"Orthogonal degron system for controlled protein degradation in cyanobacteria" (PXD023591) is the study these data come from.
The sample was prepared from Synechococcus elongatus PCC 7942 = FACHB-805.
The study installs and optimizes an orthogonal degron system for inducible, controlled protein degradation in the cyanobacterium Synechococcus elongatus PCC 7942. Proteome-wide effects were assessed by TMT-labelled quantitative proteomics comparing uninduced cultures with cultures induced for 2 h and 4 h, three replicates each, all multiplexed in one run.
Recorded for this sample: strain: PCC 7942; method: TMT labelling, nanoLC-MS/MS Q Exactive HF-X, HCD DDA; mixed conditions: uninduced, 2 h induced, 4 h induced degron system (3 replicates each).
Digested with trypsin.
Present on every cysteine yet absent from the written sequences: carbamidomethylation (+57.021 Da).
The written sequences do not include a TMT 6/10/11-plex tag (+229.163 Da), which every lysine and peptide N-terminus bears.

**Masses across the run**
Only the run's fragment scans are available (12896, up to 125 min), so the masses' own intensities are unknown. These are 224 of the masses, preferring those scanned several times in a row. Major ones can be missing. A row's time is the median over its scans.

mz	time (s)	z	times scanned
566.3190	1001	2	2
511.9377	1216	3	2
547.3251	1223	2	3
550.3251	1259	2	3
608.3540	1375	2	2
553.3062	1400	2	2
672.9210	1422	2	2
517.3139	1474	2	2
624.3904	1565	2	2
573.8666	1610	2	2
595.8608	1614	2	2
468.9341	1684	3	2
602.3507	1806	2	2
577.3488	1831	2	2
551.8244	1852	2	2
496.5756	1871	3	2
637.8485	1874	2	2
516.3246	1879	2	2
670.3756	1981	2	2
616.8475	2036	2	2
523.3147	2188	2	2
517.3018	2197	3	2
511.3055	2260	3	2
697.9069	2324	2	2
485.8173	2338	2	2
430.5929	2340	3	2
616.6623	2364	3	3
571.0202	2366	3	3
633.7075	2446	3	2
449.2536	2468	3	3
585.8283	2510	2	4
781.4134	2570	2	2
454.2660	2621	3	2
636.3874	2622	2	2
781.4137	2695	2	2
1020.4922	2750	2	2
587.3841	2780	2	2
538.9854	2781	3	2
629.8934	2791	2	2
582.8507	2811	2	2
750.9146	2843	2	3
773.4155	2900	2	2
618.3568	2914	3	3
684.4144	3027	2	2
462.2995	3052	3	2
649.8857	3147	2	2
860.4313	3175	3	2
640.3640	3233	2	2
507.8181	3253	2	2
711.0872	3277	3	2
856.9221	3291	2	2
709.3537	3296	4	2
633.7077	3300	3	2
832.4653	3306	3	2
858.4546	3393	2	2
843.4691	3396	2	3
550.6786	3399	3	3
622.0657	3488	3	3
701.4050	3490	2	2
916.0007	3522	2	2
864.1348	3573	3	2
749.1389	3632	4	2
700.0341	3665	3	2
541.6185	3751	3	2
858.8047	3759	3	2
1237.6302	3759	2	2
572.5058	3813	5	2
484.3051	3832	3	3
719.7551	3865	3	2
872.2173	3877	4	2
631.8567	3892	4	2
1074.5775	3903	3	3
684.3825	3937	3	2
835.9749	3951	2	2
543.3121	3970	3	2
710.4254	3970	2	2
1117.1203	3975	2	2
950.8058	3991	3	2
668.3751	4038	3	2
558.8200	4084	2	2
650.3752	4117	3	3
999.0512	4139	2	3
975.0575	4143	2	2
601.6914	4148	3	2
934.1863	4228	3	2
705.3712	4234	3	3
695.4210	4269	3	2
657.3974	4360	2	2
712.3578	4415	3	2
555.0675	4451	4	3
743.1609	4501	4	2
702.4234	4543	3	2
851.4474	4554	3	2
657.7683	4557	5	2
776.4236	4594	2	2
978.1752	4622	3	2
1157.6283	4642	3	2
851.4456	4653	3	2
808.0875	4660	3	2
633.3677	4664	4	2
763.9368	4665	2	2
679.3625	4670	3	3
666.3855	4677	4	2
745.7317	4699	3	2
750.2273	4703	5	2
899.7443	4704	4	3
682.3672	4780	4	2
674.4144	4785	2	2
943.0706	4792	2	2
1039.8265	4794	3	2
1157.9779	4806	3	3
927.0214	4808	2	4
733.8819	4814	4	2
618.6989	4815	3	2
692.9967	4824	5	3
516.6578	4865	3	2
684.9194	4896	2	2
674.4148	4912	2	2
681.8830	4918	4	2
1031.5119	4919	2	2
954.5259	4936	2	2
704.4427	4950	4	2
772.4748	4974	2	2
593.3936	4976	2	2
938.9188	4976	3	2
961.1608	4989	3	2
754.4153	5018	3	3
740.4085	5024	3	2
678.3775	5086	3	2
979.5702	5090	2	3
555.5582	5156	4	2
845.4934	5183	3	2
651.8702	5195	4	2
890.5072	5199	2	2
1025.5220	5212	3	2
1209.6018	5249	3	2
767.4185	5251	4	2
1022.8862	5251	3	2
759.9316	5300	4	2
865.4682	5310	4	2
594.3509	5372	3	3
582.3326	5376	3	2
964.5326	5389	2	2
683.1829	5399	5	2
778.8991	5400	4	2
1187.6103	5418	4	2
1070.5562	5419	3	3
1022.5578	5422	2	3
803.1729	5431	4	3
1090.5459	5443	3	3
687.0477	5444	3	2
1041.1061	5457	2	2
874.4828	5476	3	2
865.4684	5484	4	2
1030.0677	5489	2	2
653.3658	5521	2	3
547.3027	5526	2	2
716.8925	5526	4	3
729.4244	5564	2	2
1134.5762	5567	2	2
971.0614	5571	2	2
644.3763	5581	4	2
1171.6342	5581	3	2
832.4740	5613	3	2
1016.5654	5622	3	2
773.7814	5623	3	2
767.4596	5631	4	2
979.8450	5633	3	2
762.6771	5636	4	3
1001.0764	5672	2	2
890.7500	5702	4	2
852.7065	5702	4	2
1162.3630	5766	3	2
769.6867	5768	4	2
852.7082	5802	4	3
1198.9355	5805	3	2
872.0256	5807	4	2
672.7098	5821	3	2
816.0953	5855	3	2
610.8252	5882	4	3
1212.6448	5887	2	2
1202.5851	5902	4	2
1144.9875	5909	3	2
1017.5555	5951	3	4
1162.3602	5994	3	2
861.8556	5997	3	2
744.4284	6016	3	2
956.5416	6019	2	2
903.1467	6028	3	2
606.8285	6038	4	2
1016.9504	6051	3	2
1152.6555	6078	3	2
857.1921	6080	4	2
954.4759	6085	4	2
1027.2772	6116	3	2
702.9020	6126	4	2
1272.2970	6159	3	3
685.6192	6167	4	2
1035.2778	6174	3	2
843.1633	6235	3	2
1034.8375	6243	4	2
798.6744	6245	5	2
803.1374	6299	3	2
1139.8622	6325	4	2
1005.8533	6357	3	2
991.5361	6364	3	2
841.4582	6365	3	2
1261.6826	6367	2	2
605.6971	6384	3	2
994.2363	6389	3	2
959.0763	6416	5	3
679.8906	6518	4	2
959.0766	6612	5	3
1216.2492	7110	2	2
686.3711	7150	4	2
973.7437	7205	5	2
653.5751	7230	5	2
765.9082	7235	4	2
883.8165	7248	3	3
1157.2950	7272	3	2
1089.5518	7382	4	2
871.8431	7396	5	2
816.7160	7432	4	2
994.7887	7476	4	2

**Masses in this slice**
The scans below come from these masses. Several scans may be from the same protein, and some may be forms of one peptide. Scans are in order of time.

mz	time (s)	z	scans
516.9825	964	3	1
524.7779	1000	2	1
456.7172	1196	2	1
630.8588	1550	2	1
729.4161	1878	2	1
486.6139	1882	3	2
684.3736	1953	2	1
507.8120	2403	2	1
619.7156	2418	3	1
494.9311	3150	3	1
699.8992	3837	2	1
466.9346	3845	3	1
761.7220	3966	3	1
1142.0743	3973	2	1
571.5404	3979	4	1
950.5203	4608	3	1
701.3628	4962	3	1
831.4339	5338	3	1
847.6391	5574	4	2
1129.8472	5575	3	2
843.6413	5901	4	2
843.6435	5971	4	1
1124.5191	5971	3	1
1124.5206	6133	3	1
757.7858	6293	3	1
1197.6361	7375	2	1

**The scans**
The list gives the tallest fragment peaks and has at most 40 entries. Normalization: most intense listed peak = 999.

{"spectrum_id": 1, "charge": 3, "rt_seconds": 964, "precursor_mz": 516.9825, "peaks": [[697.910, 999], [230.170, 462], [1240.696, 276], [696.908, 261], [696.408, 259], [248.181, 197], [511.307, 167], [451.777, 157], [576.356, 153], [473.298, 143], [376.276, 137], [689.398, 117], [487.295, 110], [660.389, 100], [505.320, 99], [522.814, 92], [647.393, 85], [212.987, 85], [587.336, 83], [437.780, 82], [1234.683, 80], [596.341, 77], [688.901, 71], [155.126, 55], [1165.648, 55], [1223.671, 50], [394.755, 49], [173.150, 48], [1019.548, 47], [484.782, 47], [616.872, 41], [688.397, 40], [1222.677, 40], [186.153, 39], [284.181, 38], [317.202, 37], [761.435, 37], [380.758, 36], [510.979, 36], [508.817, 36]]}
Assignment: SKNNAAEK
Probability correct: 99%
From: Protein translocase subunit SecE (secE, Q31QK1)
Explained peaks: 230.170 is whole tag; 317.202 is b1; 376.276 is y1; 394.755 is b3^2; 451.777 is b4^2; 487.295 is b5^2; 505.320 is y2; 510.979 is precursor-18^3; 511.307 is precursor-17^3; 522.814 is b6^2; 576.356 is y3; 587.336 is b7^2; 616.872 is y7^2; 647.393 is y4; 761.435 is y5

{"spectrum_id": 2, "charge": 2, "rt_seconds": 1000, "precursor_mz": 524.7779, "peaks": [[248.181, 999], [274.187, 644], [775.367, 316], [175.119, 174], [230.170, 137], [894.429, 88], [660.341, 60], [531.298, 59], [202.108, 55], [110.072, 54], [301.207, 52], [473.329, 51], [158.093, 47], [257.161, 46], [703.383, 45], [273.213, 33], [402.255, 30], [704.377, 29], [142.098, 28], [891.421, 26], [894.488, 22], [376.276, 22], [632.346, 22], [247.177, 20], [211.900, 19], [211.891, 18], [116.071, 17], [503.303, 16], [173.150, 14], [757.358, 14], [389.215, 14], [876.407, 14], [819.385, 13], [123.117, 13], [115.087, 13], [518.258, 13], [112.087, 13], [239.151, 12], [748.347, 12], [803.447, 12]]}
Assignment: ATEEDVR
Probability correct: 99%
From: RNA-binding region RNP-1 (Synpcc7942_1999, Q31LP0)
Explained peaks: 112.087 is immonium R-17; 158.093 is y1-17; 175.119 is y1; 230.170 is whole tag; 257.161 is y2-17; 273.213 is a1; 274.187 is y2; 301.207 is b1; 389.215 is y3; 402.255 is b2; 503.303 is a3; 518.258 is y4; 531.298 is b3; 632.346 is a4; 660.341 is b4; 748.347 is y6; 757.358 is b5-18; 775.367 is b5

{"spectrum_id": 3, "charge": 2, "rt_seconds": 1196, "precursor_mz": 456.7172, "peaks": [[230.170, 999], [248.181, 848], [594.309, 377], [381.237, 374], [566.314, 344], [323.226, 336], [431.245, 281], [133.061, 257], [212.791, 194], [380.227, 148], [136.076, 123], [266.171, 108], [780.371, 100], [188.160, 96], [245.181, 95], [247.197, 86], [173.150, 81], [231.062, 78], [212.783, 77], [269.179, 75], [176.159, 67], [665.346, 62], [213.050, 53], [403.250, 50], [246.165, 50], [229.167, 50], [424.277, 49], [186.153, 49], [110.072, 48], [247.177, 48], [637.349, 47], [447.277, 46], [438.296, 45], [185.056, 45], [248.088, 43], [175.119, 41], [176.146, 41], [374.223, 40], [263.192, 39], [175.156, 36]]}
Assignment: SGGYADN
Probability correct: 99%
From: RNA-binding region RNP-1 (Synpcc7942_1999, Q31LP0)
Explained peaks: 133.061 is y1; 136.076 is immonium Y; 230.170 is whole tag; 231.062 is y2-17; 248.088 is y2; 374.223 is b2; 403.250 is a3; 431.245 is b3; 566.314 is a4; 594.309 is b4; 637.349 is a5; 665.346 is b5; 780.371 is b6

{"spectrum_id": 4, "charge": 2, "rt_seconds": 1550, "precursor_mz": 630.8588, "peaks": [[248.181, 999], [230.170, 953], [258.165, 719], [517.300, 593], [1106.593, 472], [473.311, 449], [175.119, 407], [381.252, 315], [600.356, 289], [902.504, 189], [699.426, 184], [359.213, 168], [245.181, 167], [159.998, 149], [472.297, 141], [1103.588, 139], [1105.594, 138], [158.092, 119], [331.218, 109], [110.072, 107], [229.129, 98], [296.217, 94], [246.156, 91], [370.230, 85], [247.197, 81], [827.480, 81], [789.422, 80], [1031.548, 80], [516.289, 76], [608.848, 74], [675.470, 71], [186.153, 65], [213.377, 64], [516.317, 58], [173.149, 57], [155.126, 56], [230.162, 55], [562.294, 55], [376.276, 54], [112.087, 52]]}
Assignment: ELQVQSTAR
Probability correct: 99%
From: cysteine desulfurase (Synpcc7942_1738, Q31MF1)
Explained peaks: 112.087 is immonium R-17; 158.092 is y1-17; 175.119 is y1; 229.129 is y2-17; 230.170 is whole tag; 246.156 is y2; 331.218 is a1; 359.213 is b1; 472.297 is b2; 562.294 is y5; 600.356 is b3; 699.426 is b4; 789.422 is y7; 827.480 is b5; 902.504 is y8

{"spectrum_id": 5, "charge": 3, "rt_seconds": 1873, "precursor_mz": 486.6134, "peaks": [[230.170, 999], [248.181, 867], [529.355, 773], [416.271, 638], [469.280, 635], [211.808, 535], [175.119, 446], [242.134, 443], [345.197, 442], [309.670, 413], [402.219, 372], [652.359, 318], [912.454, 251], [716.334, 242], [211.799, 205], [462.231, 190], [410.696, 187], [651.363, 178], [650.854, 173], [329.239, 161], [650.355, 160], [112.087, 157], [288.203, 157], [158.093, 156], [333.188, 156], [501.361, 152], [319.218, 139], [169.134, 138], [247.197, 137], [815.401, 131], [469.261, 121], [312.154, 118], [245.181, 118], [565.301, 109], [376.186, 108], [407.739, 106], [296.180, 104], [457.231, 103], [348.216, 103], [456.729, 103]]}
Assignment: VSLPVDRETGR
Probability correct: 99%
From: RNA-binding region RNP-1 (Synpcc7942_1999, Q31LP0)
Explained peaks: 112.087 is immonium R-17; 158.093 is y1-17; 175.119 is y1; 230.170 is whole tag; 309.670 is y5^2; 312.154 is internal PVD; 329.239 is b1; 333.188 is y3; 416.271 is b2; 456.729 is y8-17^2; 457.231 is y8-17^2 13C; 462.231 is y4; 501.361 is a3; 529.355 is b3; 565.301 is y10^2; 716.334 is y6-17; 815.401 is y7-17; 912.454 is y8-17

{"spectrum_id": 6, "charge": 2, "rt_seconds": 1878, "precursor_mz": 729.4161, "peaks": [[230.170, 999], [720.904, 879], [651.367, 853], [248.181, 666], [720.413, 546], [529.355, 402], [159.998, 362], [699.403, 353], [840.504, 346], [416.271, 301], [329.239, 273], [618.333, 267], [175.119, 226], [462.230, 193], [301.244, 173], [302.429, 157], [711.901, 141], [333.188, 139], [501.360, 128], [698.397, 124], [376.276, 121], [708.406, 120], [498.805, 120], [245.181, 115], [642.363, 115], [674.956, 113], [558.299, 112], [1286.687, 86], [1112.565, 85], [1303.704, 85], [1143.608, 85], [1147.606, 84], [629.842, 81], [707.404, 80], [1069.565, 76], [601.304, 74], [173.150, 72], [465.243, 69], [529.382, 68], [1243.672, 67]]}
The same neutral mass as scan 5, in a different charge state and at about the same time. The peaks in common include scan 5's b1, b2, b3, y1, y3 and y4.
Assignment: VSLPVDRETGR
Probability correct: 99%
From: RNA-binding region RNP-1 (Synpcc7942_1999, Q31LP0)
Explained peaks: 175.119 is y1; 230.170 is whole tag; 301.244 is a1; 329.239 is b1; 333.188 is y3; 416.271 is b2; 462.230 is y4; 465.243 is y8^2; 498.805 is b7^2; 501.360 is a3; 529.355 is b3; 601.304 is y5-17; 618.333 is y5; 642.363 is b10^2; 720.413 is precursor-18^2; 720.904 is precursor-17^2; 840.504 is b6; 1112.565 is y10-17

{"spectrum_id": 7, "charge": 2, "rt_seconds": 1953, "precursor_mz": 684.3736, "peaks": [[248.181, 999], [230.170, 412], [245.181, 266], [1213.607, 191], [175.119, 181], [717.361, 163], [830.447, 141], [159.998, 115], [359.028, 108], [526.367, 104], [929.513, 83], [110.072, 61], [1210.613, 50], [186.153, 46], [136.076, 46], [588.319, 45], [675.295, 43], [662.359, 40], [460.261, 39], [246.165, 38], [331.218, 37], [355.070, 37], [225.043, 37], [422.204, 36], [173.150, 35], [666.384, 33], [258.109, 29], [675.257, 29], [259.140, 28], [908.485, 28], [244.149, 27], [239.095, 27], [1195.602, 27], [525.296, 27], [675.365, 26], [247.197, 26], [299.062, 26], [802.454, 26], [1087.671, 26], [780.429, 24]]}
Assignment: TEQEIVYTR
Probability correct: 99%
From: cysteine desulfurase (Synpcc7942_1738, Q31MF1)
Explained peaks: 136.076 is immonium Y; 175.119 is y1; 230.170 is whole tag; 259.140 is y2-17; 331.218 is b1; 422.204 is y3-17; 460.261 is b2; 588.319 is b3; 675.365 is precursor-18^2; 717.361 is b4; 780.429 is y6; 802.454 is a5; 830.447 is b5; 908.485 is y7; 929.513 is b6

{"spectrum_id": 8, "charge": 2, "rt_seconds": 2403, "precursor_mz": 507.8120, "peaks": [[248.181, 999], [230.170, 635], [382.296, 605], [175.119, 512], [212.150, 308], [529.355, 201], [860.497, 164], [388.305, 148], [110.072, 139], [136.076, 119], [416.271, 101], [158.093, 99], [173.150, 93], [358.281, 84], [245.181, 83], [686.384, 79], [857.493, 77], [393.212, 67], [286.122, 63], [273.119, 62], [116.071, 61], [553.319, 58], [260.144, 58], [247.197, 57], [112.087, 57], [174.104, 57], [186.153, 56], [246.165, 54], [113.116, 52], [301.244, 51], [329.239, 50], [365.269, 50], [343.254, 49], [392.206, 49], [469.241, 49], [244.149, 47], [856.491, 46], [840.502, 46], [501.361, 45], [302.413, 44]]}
Compared with scan 6, this peptide measures about 443.21 Da lighter. The peaks in common include that scan's b1, b2, b3, b6 and y1.
Assignment: VSLPVDR
Probability correct: 99%
From: RNA-binding region RNP-1 (Synpcc7942_1999, Q31LP0)
Explained peaks: 112.087 is immonium R-17; 158.093 is y1-17; 175.119 is y1; 230.170 is whole tag; 273.119 is y2-17; 301.244 is a1; 329.239 is b1; 416.271 is b2; 469.241 is y4-17; 501.361 is a3; 529.355 is b3; 686.384 is y6; 840.502 is b6

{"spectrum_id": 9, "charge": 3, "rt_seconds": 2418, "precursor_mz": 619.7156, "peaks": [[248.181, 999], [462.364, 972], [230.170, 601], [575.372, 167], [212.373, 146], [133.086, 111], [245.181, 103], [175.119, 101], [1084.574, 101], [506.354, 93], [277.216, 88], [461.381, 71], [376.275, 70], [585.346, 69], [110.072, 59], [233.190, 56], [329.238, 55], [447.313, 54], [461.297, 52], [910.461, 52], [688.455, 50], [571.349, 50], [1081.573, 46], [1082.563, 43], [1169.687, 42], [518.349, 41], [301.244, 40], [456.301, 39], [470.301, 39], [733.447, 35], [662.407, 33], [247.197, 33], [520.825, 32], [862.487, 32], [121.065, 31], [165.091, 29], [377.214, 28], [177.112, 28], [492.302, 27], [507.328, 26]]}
Assignment: RLLQAQTEIGAAK
Probability correct: 90%
From: Guanylate kinase (gmk, Q8KPQ7)
Explained peaks: 230.170 is whole tag; 376.275 is y1; 447.313 is y2; 461.297 is b6-18^2; 470.301 is b6^2; 518.349 is y3; 520.825 is b7^2; 575.372 is y4; 585.346 is b8^2; 688.455 is y5; 1169.687 is b8

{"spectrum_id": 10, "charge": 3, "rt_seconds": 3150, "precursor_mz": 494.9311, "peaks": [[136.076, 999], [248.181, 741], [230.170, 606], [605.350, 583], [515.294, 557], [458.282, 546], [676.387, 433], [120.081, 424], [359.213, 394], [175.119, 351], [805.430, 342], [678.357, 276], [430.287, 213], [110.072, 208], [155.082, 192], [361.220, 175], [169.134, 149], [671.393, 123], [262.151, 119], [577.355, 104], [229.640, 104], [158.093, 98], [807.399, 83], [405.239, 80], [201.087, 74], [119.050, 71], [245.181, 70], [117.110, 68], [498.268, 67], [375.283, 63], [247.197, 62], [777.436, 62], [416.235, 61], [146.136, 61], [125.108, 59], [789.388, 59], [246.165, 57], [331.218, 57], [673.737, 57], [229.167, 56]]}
Assignment: EVFAEYGPVSR
Probability correct: 99%
From: RNA-binding region RNP-1 (Synpcc7942_1999, Q31LP0)
Explained peaks: 120.081 is immonium F; 136.076 is immonium Y; 155.082 is internal GP; 158.093 is y1-17; 175.119 is y1; 201.087 is internal AE; 229.640 is y4^2; 230.170 is whole tag; 262.151 is y2; 331.218 is a1; 359.213 is b1; 361.220 is y3; 430.287 is a2; 458.282 is b2; 498.268 is y5-17; 515.294 is y5; 577.355 is a3; 605.350 is b3; 676.387 is b4; 678.357 is y6; 777.436 is a5; 789.388 is y7-18; 805.430 is b5; 807.399 is y7

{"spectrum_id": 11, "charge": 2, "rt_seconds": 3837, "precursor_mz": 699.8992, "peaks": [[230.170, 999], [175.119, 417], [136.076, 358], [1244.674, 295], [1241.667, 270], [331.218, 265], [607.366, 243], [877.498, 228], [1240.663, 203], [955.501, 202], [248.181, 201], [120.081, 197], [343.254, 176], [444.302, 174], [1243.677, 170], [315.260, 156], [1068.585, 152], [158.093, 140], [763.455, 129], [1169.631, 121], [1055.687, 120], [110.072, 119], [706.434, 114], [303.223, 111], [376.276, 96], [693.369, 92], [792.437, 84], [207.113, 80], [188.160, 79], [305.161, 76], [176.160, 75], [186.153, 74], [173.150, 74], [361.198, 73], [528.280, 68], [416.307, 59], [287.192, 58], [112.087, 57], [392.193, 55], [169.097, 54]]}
Assignment: TIYVGNLSFR
Probability correct: 99%
From: RNA-binding region RNP-1 (Synpcc7942_1999, Q31LP0)
Explained peaks: 112.087 is immonium R-17; 120.081 is immonium F; 136.076 is immonium Y; 158.093 is y1-17; 175.119 is y1; 230.170 is whole tag; 303.223 is a1; 305.161 is y2-17; 331.218 is b1; 392.193 is y3-17; 416.307 is a2; 444.302 is b2; 607.366 is b3; 693.369 is y6; 706.434 is b4; 763.455 is b5; 792.437 is y7; 877.498 is b6; 955.501 is y8; 1068.585 is y9

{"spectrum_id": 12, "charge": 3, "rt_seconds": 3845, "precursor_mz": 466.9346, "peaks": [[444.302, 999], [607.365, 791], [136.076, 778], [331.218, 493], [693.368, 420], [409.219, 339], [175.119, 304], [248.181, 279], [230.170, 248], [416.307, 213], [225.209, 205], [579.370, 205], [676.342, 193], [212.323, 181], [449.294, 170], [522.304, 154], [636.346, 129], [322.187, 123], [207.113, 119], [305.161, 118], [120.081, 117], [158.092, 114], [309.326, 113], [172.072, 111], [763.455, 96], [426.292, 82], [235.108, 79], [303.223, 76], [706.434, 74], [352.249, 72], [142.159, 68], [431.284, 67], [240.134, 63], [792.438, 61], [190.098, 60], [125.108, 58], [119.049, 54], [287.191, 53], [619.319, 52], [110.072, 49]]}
The same neutral mass as scan 11, in a different charge state and at about the same time. Recurring here: scan 11's b1, b2, b3, b4, b5, y1, y6 and y7.
Assignment: TIYVGNLSFR
Probability correct: 99%
From: RNA-binding region RNP-1 (Synpcc7942_1999, Q31LP0)
Explained peaks: 120.081 is immonium F; 136.076 is immonium Y; 158.092 is y1-17; 172.072 is internal GN; 175.119 is y1; 207.113 is internal SF-28; 230.170 is whole tag; 235.108 is internal SF; 303.223 is a1; 305.161 is y2-17; 322.187 is y2; 331.218 is b1; 409.219 is y3; 416.307 is a2; 426.292 is b2-18; 444.302 is b2; 522.304 is y4; 579.370 is a3; 607.365 is b3; 619.319 is y5-17; 636.346 is y5; 676.342 is y6-17; 693.368 is y6; 706.434 is b4; 763.455 is b5; 792.438 is y7

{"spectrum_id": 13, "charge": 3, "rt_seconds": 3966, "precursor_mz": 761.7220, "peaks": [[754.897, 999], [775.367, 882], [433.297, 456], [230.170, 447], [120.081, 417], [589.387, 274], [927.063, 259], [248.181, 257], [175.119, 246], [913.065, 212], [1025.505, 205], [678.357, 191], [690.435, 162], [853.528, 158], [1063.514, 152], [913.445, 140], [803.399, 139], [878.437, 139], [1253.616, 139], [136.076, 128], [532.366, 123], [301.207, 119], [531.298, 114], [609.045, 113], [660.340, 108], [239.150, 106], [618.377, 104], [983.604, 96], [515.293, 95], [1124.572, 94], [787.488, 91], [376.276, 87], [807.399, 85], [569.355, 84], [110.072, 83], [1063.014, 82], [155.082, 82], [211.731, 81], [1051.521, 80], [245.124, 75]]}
Relative to scan 10, the neutral mass is about 800.37 Da heavier. Recurring here: scan 10's y1, y5, y6 and y7.
Assignment: ATEEDVREVFAEYGPVSR
Probability correct: 99%
From: RNA-binding region RNP-1 (Synpcc7942_1999, Q31LP0)
Explained peaks: 120.081 is immonium F; 136.076 is immonium Y; 155.082 is internal GP; 175.119 is y1; 230.170 is whole tag; 245.124 is y2-17; 301.207 is b1; 515.293 is y5; 531.298 is b3; 660.340 is b4; 678.357 is y6; 754.897 is y13^2; 775.367 is b5; 803.399 is b12^2; 807.399 is y7; 878.437 is y8; 913.445 is b14^2; 1025.505 is y9; 1124.572 is y10; 1253.616 is y11
Probably mixed in: VGLKNPNRPIASFIFSGPTGVGK, 4+, precursor 761.71. Ions: 376.276 is y1; 433.297 is y2; 532.366 is y3; 589.387 is y4; 690.435 is y5; 787.488 is y6

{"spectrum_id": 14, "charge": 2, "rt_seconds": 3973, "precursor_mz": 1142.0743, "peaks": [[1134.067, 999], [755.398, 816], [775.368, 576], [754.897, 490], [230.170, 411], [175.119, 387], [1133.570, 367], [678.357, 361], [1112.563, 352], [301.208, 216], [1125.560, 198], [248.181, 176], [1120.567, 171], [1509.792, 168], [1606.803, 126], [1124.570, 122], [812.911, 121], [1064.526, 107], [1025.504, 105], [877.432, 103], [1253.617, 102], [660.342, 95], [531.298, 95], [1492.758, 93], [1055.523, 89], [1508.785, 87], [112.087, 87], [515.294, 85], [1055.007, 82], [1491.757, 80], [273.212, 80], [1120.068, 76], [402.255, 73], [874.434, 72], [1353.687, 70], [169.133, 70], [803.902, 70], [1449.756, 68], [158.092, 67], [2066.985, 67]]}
The same neutral mass as scan 13, at another charge and at about the same time. The peaks in common include scan 13's b5, y1, y5, y6, y9, y10, y11 and y13^2.
Assignment: ATEEDVREVFAEYGPVSR
Probability correct: 99%
From: RNA-binding region RNP-1 (Synpcc7942_1999, Q31LP0)
Explained peaks: 112.087 is immonium R-17; 158.092 is y1-17; 175.119 is y1; 230.170 is whole tag; 273.212 is a1; 301.208 is b1; 402.255 is b2; 515.294 is y5; 531.298 is b3; 660.342 is b4; 678.357 is y6; 754.897 is y13^2; 755.398 is y13^2 13C; 775.368 is b5; 803.902 is y14-17^2; 874.434 is b6; 1025.504 is y9; 1124.570 is y10; 1133.570 is precursor-17^2; 1253.617 is y11; 1491.757 is y13-17; 1492.758 is y13-17 13C; 1508.785 is y13

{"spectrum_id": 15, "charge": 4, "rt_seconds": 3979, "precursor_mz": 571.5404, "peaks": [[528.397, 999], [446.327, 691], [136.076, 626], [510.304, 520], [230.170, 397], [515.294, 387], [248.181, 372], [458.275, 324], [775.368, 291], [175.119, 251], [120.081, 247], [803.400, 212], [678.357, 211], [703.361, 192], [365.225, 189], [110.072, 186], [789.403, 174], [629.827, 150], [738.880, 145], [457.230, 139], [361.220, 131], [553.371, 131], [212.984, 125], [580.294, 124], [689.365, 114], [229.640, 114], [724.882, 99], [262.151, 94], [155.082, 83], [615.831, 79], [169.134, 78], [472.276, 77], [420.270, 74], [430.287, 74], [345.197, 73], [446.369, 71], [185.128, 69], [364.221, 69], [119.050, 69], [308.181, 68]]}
Same neutral mass as scan 14, in a different charge state and at about the same time. Recurring here: that scan's b5, y1, y5 and y6.
Assignment: ATEEDVREVFAEYGPVSR
Probability correct: 99%
From: RNA-binding region RNP-1 (Synpcc7942_1999, Q31LP0)
Explained peaks: 120.081 is immonium F; 136.076 is immonium Y; 155.082 is internal GP; 175.119 is y1; 229.640 is y4^2; 230.170 is whole tag; 262.151 is y2; 361.220 is y3; 458.275 is y4; 515.294 is y5; 580.294 is b8^2; 629.827 is b9^2; 678.357 is y6; 703.361 is b10^2; 738.880 is b11^2; 775.368 is b5; 803.400 is b12^2

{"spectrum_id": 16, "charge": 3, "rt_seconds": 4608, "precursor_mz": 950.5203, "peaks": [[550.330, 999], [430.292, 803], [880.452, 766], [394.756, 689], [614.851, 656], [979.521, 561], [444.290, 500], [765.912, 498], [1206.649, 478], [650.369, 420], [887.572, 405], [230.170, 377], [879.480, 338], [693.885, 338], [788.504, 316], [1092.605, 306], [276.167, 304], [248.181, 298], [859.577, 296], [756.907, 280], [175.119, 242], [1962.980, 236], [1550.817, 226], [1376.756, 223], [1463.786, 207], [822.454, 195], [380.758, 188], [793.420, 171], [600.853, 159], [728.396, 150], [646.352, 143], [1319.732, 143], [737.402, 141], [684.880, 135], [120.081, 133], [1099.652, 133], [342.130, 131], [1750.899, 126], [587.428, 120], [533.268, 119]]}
Assignment: KSNVPDEASSGLNLVSFLQETR
Probability correct: 99%
From: Protein translocase subunit SecE (secE, Q31QK1)
Explained peaks: 120.081 is immonium F; 175.119 is y1; 230.170 is whole tag; 276.167 is y2; 342.130 is internal PDE; 394.756 is b3^2; 444.290 is b4^2; 533.268 is y4; 550.330 is b6^2; 587.428 is b1; 614.851 is b7^2; 646.352 is y5; 650.369 is b8^2; 684.880 is b9-18^2; 693.885 is b9^2; 728.396 is b10-18^2; 737.402 is b10^2; 756.907 is b11-18^2; 765.912 is b11^2; 788.504 is b3; 793.420 is y6; 822.454 is b12^2; 859.577 is a4; 879.480 is b13^2; 880.452 is y7; 887.572 is b4; 979.521 is y8; 1092.605 is y9; 1099.652 is b6; 1206.649 is y10; 1319.732 is y11; 1376.756 is y12; 1463.786 is y13; 1550.817 is y14; 1750.899 is y16; 1962.980 is y18

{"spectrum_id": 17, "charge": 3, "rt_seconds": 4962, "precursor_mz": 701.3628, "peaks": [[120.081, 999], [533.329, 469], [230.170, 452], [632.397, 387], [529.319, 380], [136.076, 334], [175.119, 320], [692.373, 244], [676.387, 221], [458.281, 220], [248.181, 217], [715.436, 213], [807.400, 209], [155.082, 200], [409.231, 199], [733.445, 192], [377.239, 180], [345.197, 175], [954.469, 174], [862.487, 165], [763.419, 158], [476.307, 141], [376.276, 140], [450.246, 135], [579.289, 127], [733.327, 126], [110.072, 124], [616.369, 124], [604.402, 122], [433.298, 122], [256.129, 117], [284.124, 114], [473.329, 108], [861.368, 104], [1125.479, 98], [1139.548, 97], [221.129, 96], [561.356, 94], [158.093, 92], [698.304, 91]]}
Assignment: FVGVTETGQFDLEQFR
Probability correct: 99%
From: cysteine desulfurase (Synpcc7942_1738, Q31MF1)
Explained peaks: 120.081 is immonium F; 158.093 is y1-17; 175.119 is y1; 230.170 is whole tag; 377.239 is b1; 450.246 is y3; 476.307 is b2; 533.329 is b3; 579.289 is y4; 604.402 is a4; 632.397 is b4; 692.373 is y5; 715.436 is b5-18; 733.445 is b5; 807.400 is y6; 862.487 is b6; 954.469 is y7; 1139.548 is y9
Probably mixed in: DLAFSPGETFEATFSEPGTYTYYCEPHR, 5+, precursor 701.12. Ions: 409.231 is y3; 458.281 is b2; 529.319 is b3; 676.387 is b4; 698.304 is y5; 763.419 is b5; 861.368 is y6; 1125.479 is y8

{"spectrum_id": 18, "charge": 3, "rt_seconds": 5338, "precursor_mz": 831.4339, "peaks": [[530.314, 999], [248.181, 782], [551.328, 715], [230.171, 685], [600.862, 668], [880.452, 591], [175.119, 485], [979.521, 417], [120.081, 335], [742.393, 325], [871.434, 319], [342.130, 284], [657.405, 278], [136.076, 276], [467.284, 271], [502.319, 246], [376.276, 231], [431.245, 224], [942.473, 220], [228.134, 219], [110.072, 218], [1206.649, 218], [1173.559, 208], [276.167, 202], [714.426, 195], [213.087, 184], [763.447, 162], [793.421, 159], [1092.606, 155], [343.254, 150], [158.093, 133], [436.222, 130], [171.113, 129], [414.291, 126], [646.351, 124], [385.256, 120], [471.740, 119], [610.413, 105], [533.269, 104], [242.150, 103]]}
Against scan 16, this peptide measures about 357.26 Da lighter. The peaks in common include that scan's y2, y4, y5, y6, y7, y8, y9 and y10. Moved by the same mass: that scan's b3 to 431.245 (b2 here), b4 to 530.314 (b3 here), b6 to 742.393 (b5 here).
Assignment: SNVPDEASSGLNLVSFLQETR
Probability correct: 99%
From: Protein translocase subunit SecE (secE, Q31QK1)
Explained peaks: 120.081 is immonium F; 158.093 is y1-17; 171.113 is internal GL; 175.119 is y1; 213.087 is internal PD; 228.134 is internal LN; 230.171 is whole tag; 242.150 is internal LQ; 276.167 is y2; 342.130 is internal PDE; 431.245 is b2; 502.319 is a3; 530.314 is b3; 533.269 is y4; 646.351 is y5; 742.393 is b5; 793.421 is y6; 871.434 is b6; 880.452 is y7; 942.473 is b7; 979.521 is y8; 1092.606 is y9; 1173.559 is b10; 1206.649 is y10

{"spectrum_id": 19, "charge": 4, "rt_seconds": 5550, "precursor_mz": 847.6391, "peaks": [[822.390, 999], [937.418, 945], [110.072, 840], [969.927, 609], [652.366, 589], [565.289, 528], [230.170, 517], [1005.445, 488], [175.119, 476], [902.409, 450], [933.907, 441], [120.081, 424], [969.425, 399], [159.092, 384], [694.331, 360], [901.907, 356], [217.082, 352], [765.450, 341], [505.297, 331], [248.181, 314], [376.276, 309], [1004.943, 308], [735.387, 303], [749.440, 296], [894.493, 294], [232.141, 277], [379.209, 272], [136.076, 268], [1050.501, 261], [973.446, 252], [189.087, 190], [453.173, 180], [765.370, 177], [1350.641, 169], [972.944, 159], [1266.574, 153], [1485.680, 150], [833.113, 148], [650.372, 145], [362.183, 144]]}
Assignment: GFAFIEM(ox)EEDAHEDAAISELDGAEWFGR
Probability correct: 99%
From: RNA-binding region RNP-1 (Synpcc7942_1999, Q31LP0)
Explained peaks: 110.072 is immonium H; 120.081 is immonium F; 159.092 is immonium W; 175.119 is y1; 189.087 is internal SE-28; 217.082 is internal SE; 230.170 is whole tag; 232.141 is y2; 362.183 is y3-17; 379.209 is y3; 453.173 is internal EDAH; 505.297 is b3; 565.289 is y4; 652.366 is b4; 694.331 is y5; 765.370 is y6; 765.450 is b5; 822.390 is y7; 894.493 is b6; 933.907 is b14^2; 937.418 is y8; 969.425 is b15^2; 969.927 is b15^2 13C; 1004.943 is b16^2; 1005.445 is b16^2 13C; 1050.501 is y9; 1266.574 is y11; 1350.641 is b10-64; 1485.680 is b11

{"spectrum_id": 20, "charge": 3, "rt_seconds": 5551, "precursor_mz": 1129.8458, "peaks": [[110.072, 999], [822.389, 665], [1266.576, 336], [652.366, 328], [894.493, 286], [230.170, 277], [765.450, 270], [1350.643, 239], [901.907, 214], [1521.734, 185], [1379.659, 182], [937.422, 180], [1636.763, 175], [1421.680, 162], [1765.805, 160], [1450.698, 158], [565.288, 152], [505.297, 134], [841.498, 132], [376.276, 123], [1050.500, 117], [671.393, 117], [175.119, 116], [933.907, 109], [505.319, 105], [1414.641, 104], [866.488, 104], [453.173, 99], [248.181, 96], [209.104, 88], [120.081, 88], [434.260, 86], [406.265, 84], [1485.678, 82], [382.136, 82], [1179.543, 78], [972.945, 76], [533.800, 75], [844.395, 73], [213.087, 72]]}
The same neutral mass as scan 19, in a different charge state and at about the same time. Shared peaks include scan 19's b11, b14^2, y1, y4, y7, y8, y9 and y11.
Assignment: GFAFIEM(ox)EEDAHEDAAISELDGAEWFGR
Probability correct: 99%
From: RNA-binding region RNP-1 (Synpcc7942_1999, Q31LP0)
Explained peaks: 110.072 is immonium H; 120.081 is immonium F; 175.119 is y1; 209.104 is internal AH; 230.170 is whole tag; 382.136 is internal HED; 406.265 is a2; 434.260 is b2; 453.173 is internal EDAH; 505.297 is b3; 565.288 is y4; 652.366 is b4; 765.450 is b5; 822.389 is y7; 894.493 is b6; 933.907 is b14^2; 937.422 is y8; 1050.500 is y9; 1179.543 is y10; 1266.576 is y11; 1350.643 is b10-64; 1379.659 is y12; 1414.641 is b10; 1421.680 is b11-64; 1450.698 is y13; 1485.678 is b11; 1521.734 is y14; 1636.763 is y15; 1765.805 is y16

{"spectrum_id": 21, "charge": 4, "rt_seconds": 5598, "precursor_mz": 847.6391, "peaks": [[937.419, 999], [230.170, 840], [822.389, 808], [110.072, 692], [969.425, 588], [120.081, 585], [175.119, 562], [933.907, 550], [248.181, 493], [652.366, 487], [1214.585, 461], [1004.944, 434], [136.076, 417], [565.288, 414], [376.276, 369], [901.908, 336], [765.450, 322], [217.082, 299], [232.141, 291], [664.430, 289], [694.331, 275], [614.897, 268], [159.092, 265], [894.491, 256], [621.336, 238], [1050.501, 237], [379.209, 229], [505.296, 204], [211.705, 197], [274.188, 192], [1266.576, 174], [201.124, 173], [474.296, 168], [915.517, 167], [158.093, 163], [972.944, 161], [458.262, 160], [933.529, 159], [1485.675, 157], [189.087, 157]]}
The same precursor as scan 19. Recurring here: that scan's y2, y3, y4, y5, y7, y8, y9 and y11.
Assignment: GFAFIEM(ox)EEDAHEDAAISELDGAEWFGR
Probability correct: 99%
From: RNA-binding region RNP-1 (Synpcc7942_1999, Q31LP0)
Explained peaks: 110.072 is immonium H; 120.081 is immonium F; 158.093 is y1-17; 159.092 is immonium W; 175.119 is y1; 189.087 is internal SE-28; 201.124 is internal IS; 217.082 is internal SE; 230.170 is whole tag; 232.141 is y2; 379.209 is y3; 505.296 is b3; 565.288 is y4; 652.366 is b4; 694.331 is y5; 765.450 is b5; 822.389 is y7; 894.491 is b6; 933.907 is b14^2; 937.419 is y8; 969.425 is b15^2; 1004.944 is b16^2; 1050.501 is y9; 1266.576 is y11; 1485.675 is b11

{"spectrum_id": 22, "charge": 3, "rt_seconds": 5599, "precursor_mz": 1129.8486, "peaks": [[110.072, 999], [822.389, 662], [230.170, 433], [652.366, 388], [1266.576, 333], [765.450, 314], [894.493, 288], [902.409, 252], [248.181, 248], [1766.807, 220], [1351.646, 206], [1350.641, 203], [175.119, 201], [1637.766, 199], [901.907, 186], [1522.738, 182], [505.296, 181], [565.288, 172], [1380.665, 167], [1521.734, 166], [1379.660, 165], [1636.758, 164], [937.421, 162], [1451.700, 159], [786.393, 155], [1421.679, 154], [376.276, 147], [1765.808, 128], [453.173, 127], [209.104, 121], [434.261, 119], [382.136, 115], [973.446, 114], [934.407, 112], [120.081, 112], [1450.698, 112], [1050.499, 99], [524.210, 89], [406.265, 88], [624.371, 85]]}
The same neutral mass as scan 19, at another charge. The peaks in common include scan 19's b5, b6, y1, y4, y7, y8, y9 and y11.
Assignment: GFAFIEM(ox)EEDAHEDAAISELDGAEWFGR
Probability correct: 99%
From: RNA-binding region RNP-1 (Synpcc7942_1999, Q31LP0)
Explained peaks: 110.072 is immonium H; 120.081 is immonium F; 175.119 is y1; 209.104 is internal AH; 230.170 is whole tag; 382.136 is internal HED; 406.265 is a2; 434.261 is b2; 453.173 is internal EDAH; 505.296 is b3; 565.288 is y4; 624.371 is a4; 652.366 is b4; 765.450 is b5; 822.389 is y7; 894.493 is b6; 937.421 is y8; 1050.499 is y9; 1266.576 is y11; 1350.641 is b10-64; 1351.646 is b10-64 13C; 1379.660 is y12; 1380.665 is y12 13C; 1421.679 is b11-64; 1450.698 is y13; 1451.700 is y13 13C; 1521.734 is y14; 1522.738 is y14 13C; 1636.758 is y15; 1637.766 is y15 13C; 1765.808 is y16; 1766.807 is y16 13C

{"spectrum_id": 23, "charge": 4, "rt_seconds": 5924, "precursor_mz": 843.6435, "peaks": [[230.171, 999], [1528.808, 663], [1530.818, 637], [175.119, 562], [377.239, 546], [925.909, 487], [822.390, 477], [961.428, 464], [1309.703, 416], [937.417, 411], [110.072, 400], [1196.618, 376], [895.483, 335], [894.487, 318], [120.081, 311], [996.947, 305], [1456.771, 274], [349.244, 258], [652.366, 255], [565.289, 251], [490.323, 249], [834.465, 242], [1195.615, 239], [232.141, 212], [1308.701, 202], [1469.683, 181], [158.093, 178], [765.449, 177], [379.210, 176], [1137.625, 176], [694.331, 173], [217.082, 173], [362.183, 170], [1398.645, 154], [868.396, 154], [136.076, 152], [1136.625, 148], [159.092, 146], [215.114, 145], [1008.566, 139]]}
Compared with scan 20, this peptide measures about 15.97 Da lighter. Recurring here: scan 20's b4, b5, b6, y1, y4, y7 and y8. Moved by the same mass, divided by the ion's charge: that scan's b10 to 1398.645, b11 to 1469.683, b14^2 to 925.909.
Assignment: GFAFIEMEEDAHEDAAISELDGAEWFGR
Probability correct: 99%
From: RNA-binding region RNP-1 (Synpcc7942_1999, Q31LP0)
Explained peaks: 110.072 is immonium H; 120.081 is immonium F; 158.093 is y1-17; 159.092 is immonium W; 175.119 is y1; 215.114 is y2-17; 217.082 is internal SE; 230.171 is whole tag; 232.141 is y2; 362.183 is y3-17; 379.210 is y3; 565.289 is y4; 652.366 is b4; 694.331 is y5; 765.449 is b5; 822.390 is y7; 868.396 is b13^2; 894.487 is b6; 895.483 is b6 13C; 925.909 is b14^2; 937.417 is y8; 961.428 is b15^2; 996.947 is b16^2; 1398.645 is b10; 1469.683 is b11

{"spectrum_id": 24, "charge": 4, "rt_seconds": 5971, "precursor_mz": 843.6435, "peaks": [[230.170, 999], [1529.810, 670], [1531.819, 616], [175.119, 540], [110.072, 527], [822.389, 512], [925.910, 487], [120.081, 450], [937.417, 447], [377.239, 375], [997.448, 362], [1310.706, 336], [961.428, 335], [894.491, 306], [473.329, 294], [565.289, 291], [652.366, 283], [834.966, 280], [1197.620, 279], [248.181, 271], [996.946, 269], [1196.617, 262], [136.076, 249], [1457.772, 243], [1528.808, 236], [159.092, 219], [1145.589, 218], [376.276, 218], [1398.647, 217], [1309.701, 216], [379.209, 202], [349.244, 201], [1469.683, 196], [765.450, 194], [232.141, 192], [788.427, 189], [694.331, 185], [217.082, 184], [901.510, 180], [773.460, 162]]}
Same precursor as scan 23. Recurring here: that scan's b16^2, y1, y2, y3, y4, y5, y7 and y8.
Assignment: GFAFIEMEEDAHEDAAISELDGAEWFGR
Probability correct: 98%
From: RNA-binding region RNP-1 (Synpcc7942_1999, Q31LP0)
Explained peaks: 110.072 is immonium H; 120.081 is immonium F; 159.092 is immonium W; 175.119 is y1; 217.082 is internal SE; 230.170 is whole tag; 232.141 is y2; 379.209 is y3; 565.289 is y4; 652.366 is b4; 694.331 is y5; 765.450 is b5; 822.389 is y7; 894.491 is b6; 925.910 is b14^2; 937.417 is y8; 961.428 is b15^2; 996.946 is b16^2; 997.448 is b16^2 13C; 1398.647 is b10; 1469.683 is b11

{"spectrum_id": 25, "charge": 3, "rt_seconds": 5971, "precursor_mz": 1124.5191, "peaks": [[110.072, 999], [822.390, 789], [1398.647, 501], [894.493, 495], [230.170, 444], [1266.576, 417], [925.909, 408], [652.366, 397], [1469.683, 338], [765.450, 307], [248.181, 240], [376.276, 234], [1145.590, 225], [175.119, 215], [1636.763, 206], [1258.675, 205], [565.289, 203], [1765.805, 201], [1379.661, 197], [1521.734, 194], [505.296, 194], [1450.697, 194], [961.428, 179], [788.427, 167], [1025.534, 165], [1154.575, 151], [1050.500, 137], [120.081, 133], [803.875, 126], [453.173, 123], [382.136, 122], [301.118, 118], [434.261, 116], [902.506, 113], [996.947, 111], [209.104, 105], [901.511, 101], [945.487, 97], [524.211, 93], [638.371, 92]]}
The same neutral mass as scan 23, at another charge. Recurring here: that scan's b10, b11, b14^2, b15^2, b16^2, y1, y4 and y7.
Assignment: GFAFIEMEEDAHEDAAISELDGAEWFGR
Probability correct: 99%
From: RNA-binding region RNP-1 (Synpcc7942_1999, Q31LP0)
Explained peaks: 110.072 is immonium H; 120.081 is immonium F; 175.119 is y1; 209.104 is internal AH; 230.170 is whole tag; 382.136 is internal HED; 434.261 is b2; 453.173 is internal EDAH; 505.296 is b3; 565.289 is y4; 652.366 is b4; 765.450 is b5; 803.875 is b12^2; 822.390 is y7; 894.493 is b6; 925.909 is b14^2; 961.428 is b15^2; 996.947 is b16^2; 1025.534 is b7; 1050.500 is y9; 1154.575 is b8; 1266.576 is y11; 1379.661 is y12; 1398.647 is b10; 1450.697 is y13; 1469.683 is b11; 1521.734 is y14; 1636.763 is y15; 1765.805 is y16

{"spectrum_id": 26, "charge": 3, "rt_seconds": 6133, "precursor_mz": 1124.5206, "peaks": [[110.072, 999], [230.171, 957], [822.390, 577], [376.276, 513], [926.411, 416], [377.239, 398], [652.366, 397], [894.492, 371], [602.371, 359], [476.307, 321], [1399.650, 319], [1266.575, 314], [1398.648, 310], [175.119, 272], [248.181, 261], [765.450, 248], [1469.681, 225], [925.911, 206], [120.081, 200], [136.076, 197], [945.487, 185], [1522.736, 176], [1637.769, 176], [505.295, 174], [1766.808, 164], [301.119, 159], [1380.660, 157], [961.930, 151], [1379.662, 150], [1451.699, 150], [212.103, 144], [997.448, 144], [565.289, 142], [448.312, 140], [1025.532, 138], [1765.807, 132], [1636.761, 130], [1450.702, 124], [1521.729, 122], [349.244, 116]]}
Same precursor as scan 25, but 3 min later. The peaks in common include scan 25's y4, y7, y11, y12, y13, y14, y15 and y16.
Assignment: GFAFIEMEEDAHEDAAISELDGAEWFGR
Probability correct: 95%
From: RNA-binding region RNP-1 (Synpcc7942_1999, Q31LP0)
Explained peaks: 110.072 is immonium H; 120.081 is immonium F; 175.119 is y1; 230.171 is whole tag; 505.295 is b3; 565.289 is y4; 652.366 is b4; 765.450 is b5; 822.390 is y7; 894.492 is b6; 925.911 is b14^2; 926.411 is b14^2 13C; 1025.532 is b7; 1266.575 is y11; 1379.662 is y12; 1380.660 is y12 13C; 1398.648 is b10; 1399.650 is b10 13C; 1450.702 is y13; 1451.699 is y13 13C; 1469.681 is b11; 1521.729 is y14; 1522.736 is y14 13C; 1636.761 is y15; 1637.769 is y15 13C; 1765.807 is y16; 1766.808 is y16 13C

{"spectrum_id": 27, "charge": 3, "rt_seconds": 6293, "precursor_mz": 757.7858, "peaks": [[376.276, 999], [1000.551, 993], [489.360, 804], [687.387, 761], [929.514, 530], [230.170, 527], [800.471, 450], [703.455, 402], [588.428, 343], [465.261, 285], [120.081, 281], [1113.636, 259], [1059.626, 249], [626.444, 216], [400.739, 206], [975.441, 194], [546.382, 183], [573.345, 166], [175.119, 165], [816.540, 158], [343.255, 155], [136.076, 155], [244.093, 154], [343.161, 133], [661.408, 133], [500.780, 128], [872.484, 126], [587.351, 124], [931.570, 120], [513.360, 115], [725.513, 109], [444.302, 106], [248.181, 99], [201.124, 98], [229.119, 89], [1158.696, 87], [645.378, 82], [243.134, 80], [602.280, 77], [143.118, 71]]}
Assignment: ITENLEAIVGADLDVLK
Probability correct: 90%
From: Chloramphenicol O-acetyltransferase (Synpcc7942_0704, Q31QD3)
Explained peaks: 201.124 is internal DL-28; 229.119 is internal DL; 230.170 is whole tag; 243.134 is internal LE; 244.093 is internal EN; 343.161 is internal VGAD; 343.255 is b1; 376.276 is y1; 444.302 is b2; 489.360 is y2; 573.345 is b3; 588.428 is y3; 687.387 is b4; 703.455 is y4; 800.471 is b5; 816.540 is y5; 929.514 is b6; 931.570 is y6; 1000.551 is b7; 1059.626 is y8; 1113.636 is b8; 1158.696 is y9
Probably mixed in: CPDATSNPYLAFAAM(ox)LCAGIDGIK, 4+, precursor 758.39. Ions: 546.382 is y3; 602.280 is b3; 661.408 is y4; 975.441 is b7

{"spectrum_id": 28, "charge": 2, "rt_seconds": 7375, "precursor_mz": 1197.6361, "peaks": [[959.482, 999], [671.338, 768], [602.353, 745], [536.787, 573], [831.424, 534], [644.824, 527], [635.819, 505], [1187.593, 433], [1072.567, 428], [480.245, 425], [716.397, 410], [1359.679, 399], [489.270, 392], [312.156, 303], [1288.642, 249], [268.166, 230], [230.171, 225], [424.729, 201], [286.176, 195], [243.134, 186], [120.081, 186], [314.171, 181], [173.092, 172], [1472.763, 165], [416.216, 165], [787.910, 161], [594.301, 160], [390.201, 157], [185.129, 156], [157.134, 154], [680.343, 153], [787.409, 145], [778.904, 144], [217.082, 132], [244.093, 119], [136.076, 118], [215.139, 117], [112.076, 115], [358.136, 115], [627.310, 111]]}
Assignment: CVINDQLDTAITALEAAIFS
Probability correct: 90%
From: Guanylate kinase (gmk, Q8KPQ7)
Explained peaks: 120.081 is immonium F; 157.134 is internal AI-28; 173.092 is internal TA; 185.129 is internal AI; 215.139 is internal IT; 217.082 is internal DT; 230.171 is whole tag; 243.134 is internal LE; 244.093 is internal DQ; 268.166 is internal TAI-18; 286.176 is internal TAI; 314.171 is internal ALE; 358.136 is internal NDQ; 390.201 is b1; 489.270 is b2; 602.353 is b3; 716.397 is b4; 831.424 is b5; 959.482 is b6; 1072.567 is b7; 1187.593 is b8; 1288.642 is b9; 1359.679 is b10; 1472.763 is b11

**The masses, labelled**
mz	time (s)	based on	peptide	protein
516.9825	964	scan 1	SKNNAAEK	secE
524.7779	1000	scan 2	ATEEDVR	RNA-binding region RNP-1 (Q31LP0)
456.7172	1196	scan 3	SGGYADN	RNA-binding region RNP-1 (Q31LP0)
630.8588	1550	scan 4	ELQVQSTAR	cysteine desulfurase (Q31MF1)
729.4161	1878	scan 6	VSLPVDRETGR	RNA-binding region RNP-1 (Q31LP0)
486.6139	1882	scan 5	VSLPVDRETGR	RNA-binding region RNP-1 (Q31LP0)
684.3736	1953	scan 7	TEQEIVYTR	cysteine desulfurase (Q31MF1)
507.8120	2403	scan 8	VSLPVDR	RNA-binding region RNP-1 (Q31LP0)
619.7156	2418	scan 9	RLLQAQTEIGAAK	gmk
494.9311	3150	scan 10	EVFAEYGPVSR	RNA-binding region RNP-1 (Q31LP0)
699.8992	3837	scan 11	TIYVGNLSFR	RNA-binding region RNP-1 (Q31LP0)
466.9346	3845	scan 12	TIYVGNLSFR	RNA-binding region RNP-1 (Q31LP0)
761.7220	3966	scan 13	ATEEDVREVFAEYGPVSR	RNA-binding region RNP-1 (Q31LP0)
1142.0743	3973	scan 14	ATEEDVREVFAEYGPVSR	RNA-binding region RNP-1 (Q31LP0)
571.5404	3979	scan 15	ATEEDVREVFAEYGPVSR	RNA-binding region RNP-1 (Q31LP0)
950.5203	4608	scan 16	KSNVPDEASSGLNLVSFLQETR	secE
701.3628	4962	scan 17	FVGVTETGQFDLEQFR	cysteine desulfurase (Q31MF1)
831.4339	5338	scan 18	SNVPDEASSGLNLVSFLQETR	secE
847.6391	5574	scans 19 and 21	GFAFIEM(ox)EEDAHEDAAISELDGAEWFGR	RNA-binding region RNP-1 (Q31LP0)
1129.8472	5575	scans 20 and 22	GFAFIEM(ox)EEDAHEDAAISELDGAEWFGR	RNA-binding region RNP-1 (Q31LP0)
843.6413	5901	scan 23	GFAFIEMEEDAHEDAAISELDGAEWFGR	RNA-binding region RNP-1 (Q31LP0)
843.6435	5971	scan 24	GFAFIEMEEDAHEDAAISELDGAEWFGR	RNA-binding region RNP-1 (Q31LP0)
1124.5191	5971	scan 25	GFAFIEMEEDAHEDAAISELDGAEWFGR	RNA-binding region RNP-1 (Q31LP0)
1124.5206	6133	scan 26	GFAFIEMEEDAHEDAAISELDGAEWFGR	RNA-binding region RNP-1 (Q31LP0)
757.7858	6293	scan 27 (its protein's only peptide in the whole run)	ITENLEAIVGADLDVLK	Chloramphenicol O-acetyltransferase (Q31QD3) (rests on one peptide)
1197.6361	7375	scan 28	CVINDQLDTAITALEAAIFS	gmk

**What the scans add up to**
- Scans 1, 16 and 18: 3 peptides of Protein translocase subunit SecE (secE, Q31QK1). These scans cover residues 2-9 and 12-33 of its 81 residues.
- Scans 2, 3, 5, 6, 8, 10, 11, 12, 13, 14, 15, 19, 20, 21, 22, 23, 24, 25 and 26: 8 peptides of RNA-binding region RNP-1 (Synpcc7942_1999, Q31LP0). These scans cover residues 2-40, 43-70 and 89-95 of its 95 residues.
- Scans 4, 7 and 17: 3 peptides of cysteine desulfurase (Synpcc7942_1738, Q31MF1). These scans cover residues 89-97, 148-163 and 380-388 of its 419 residues.
- Scans 9 and 28: 2 peptides of Guanylate kinase (gmk, Q8KPQ7). These scans cover residues 147-159 and 164-183 of its 183 residues.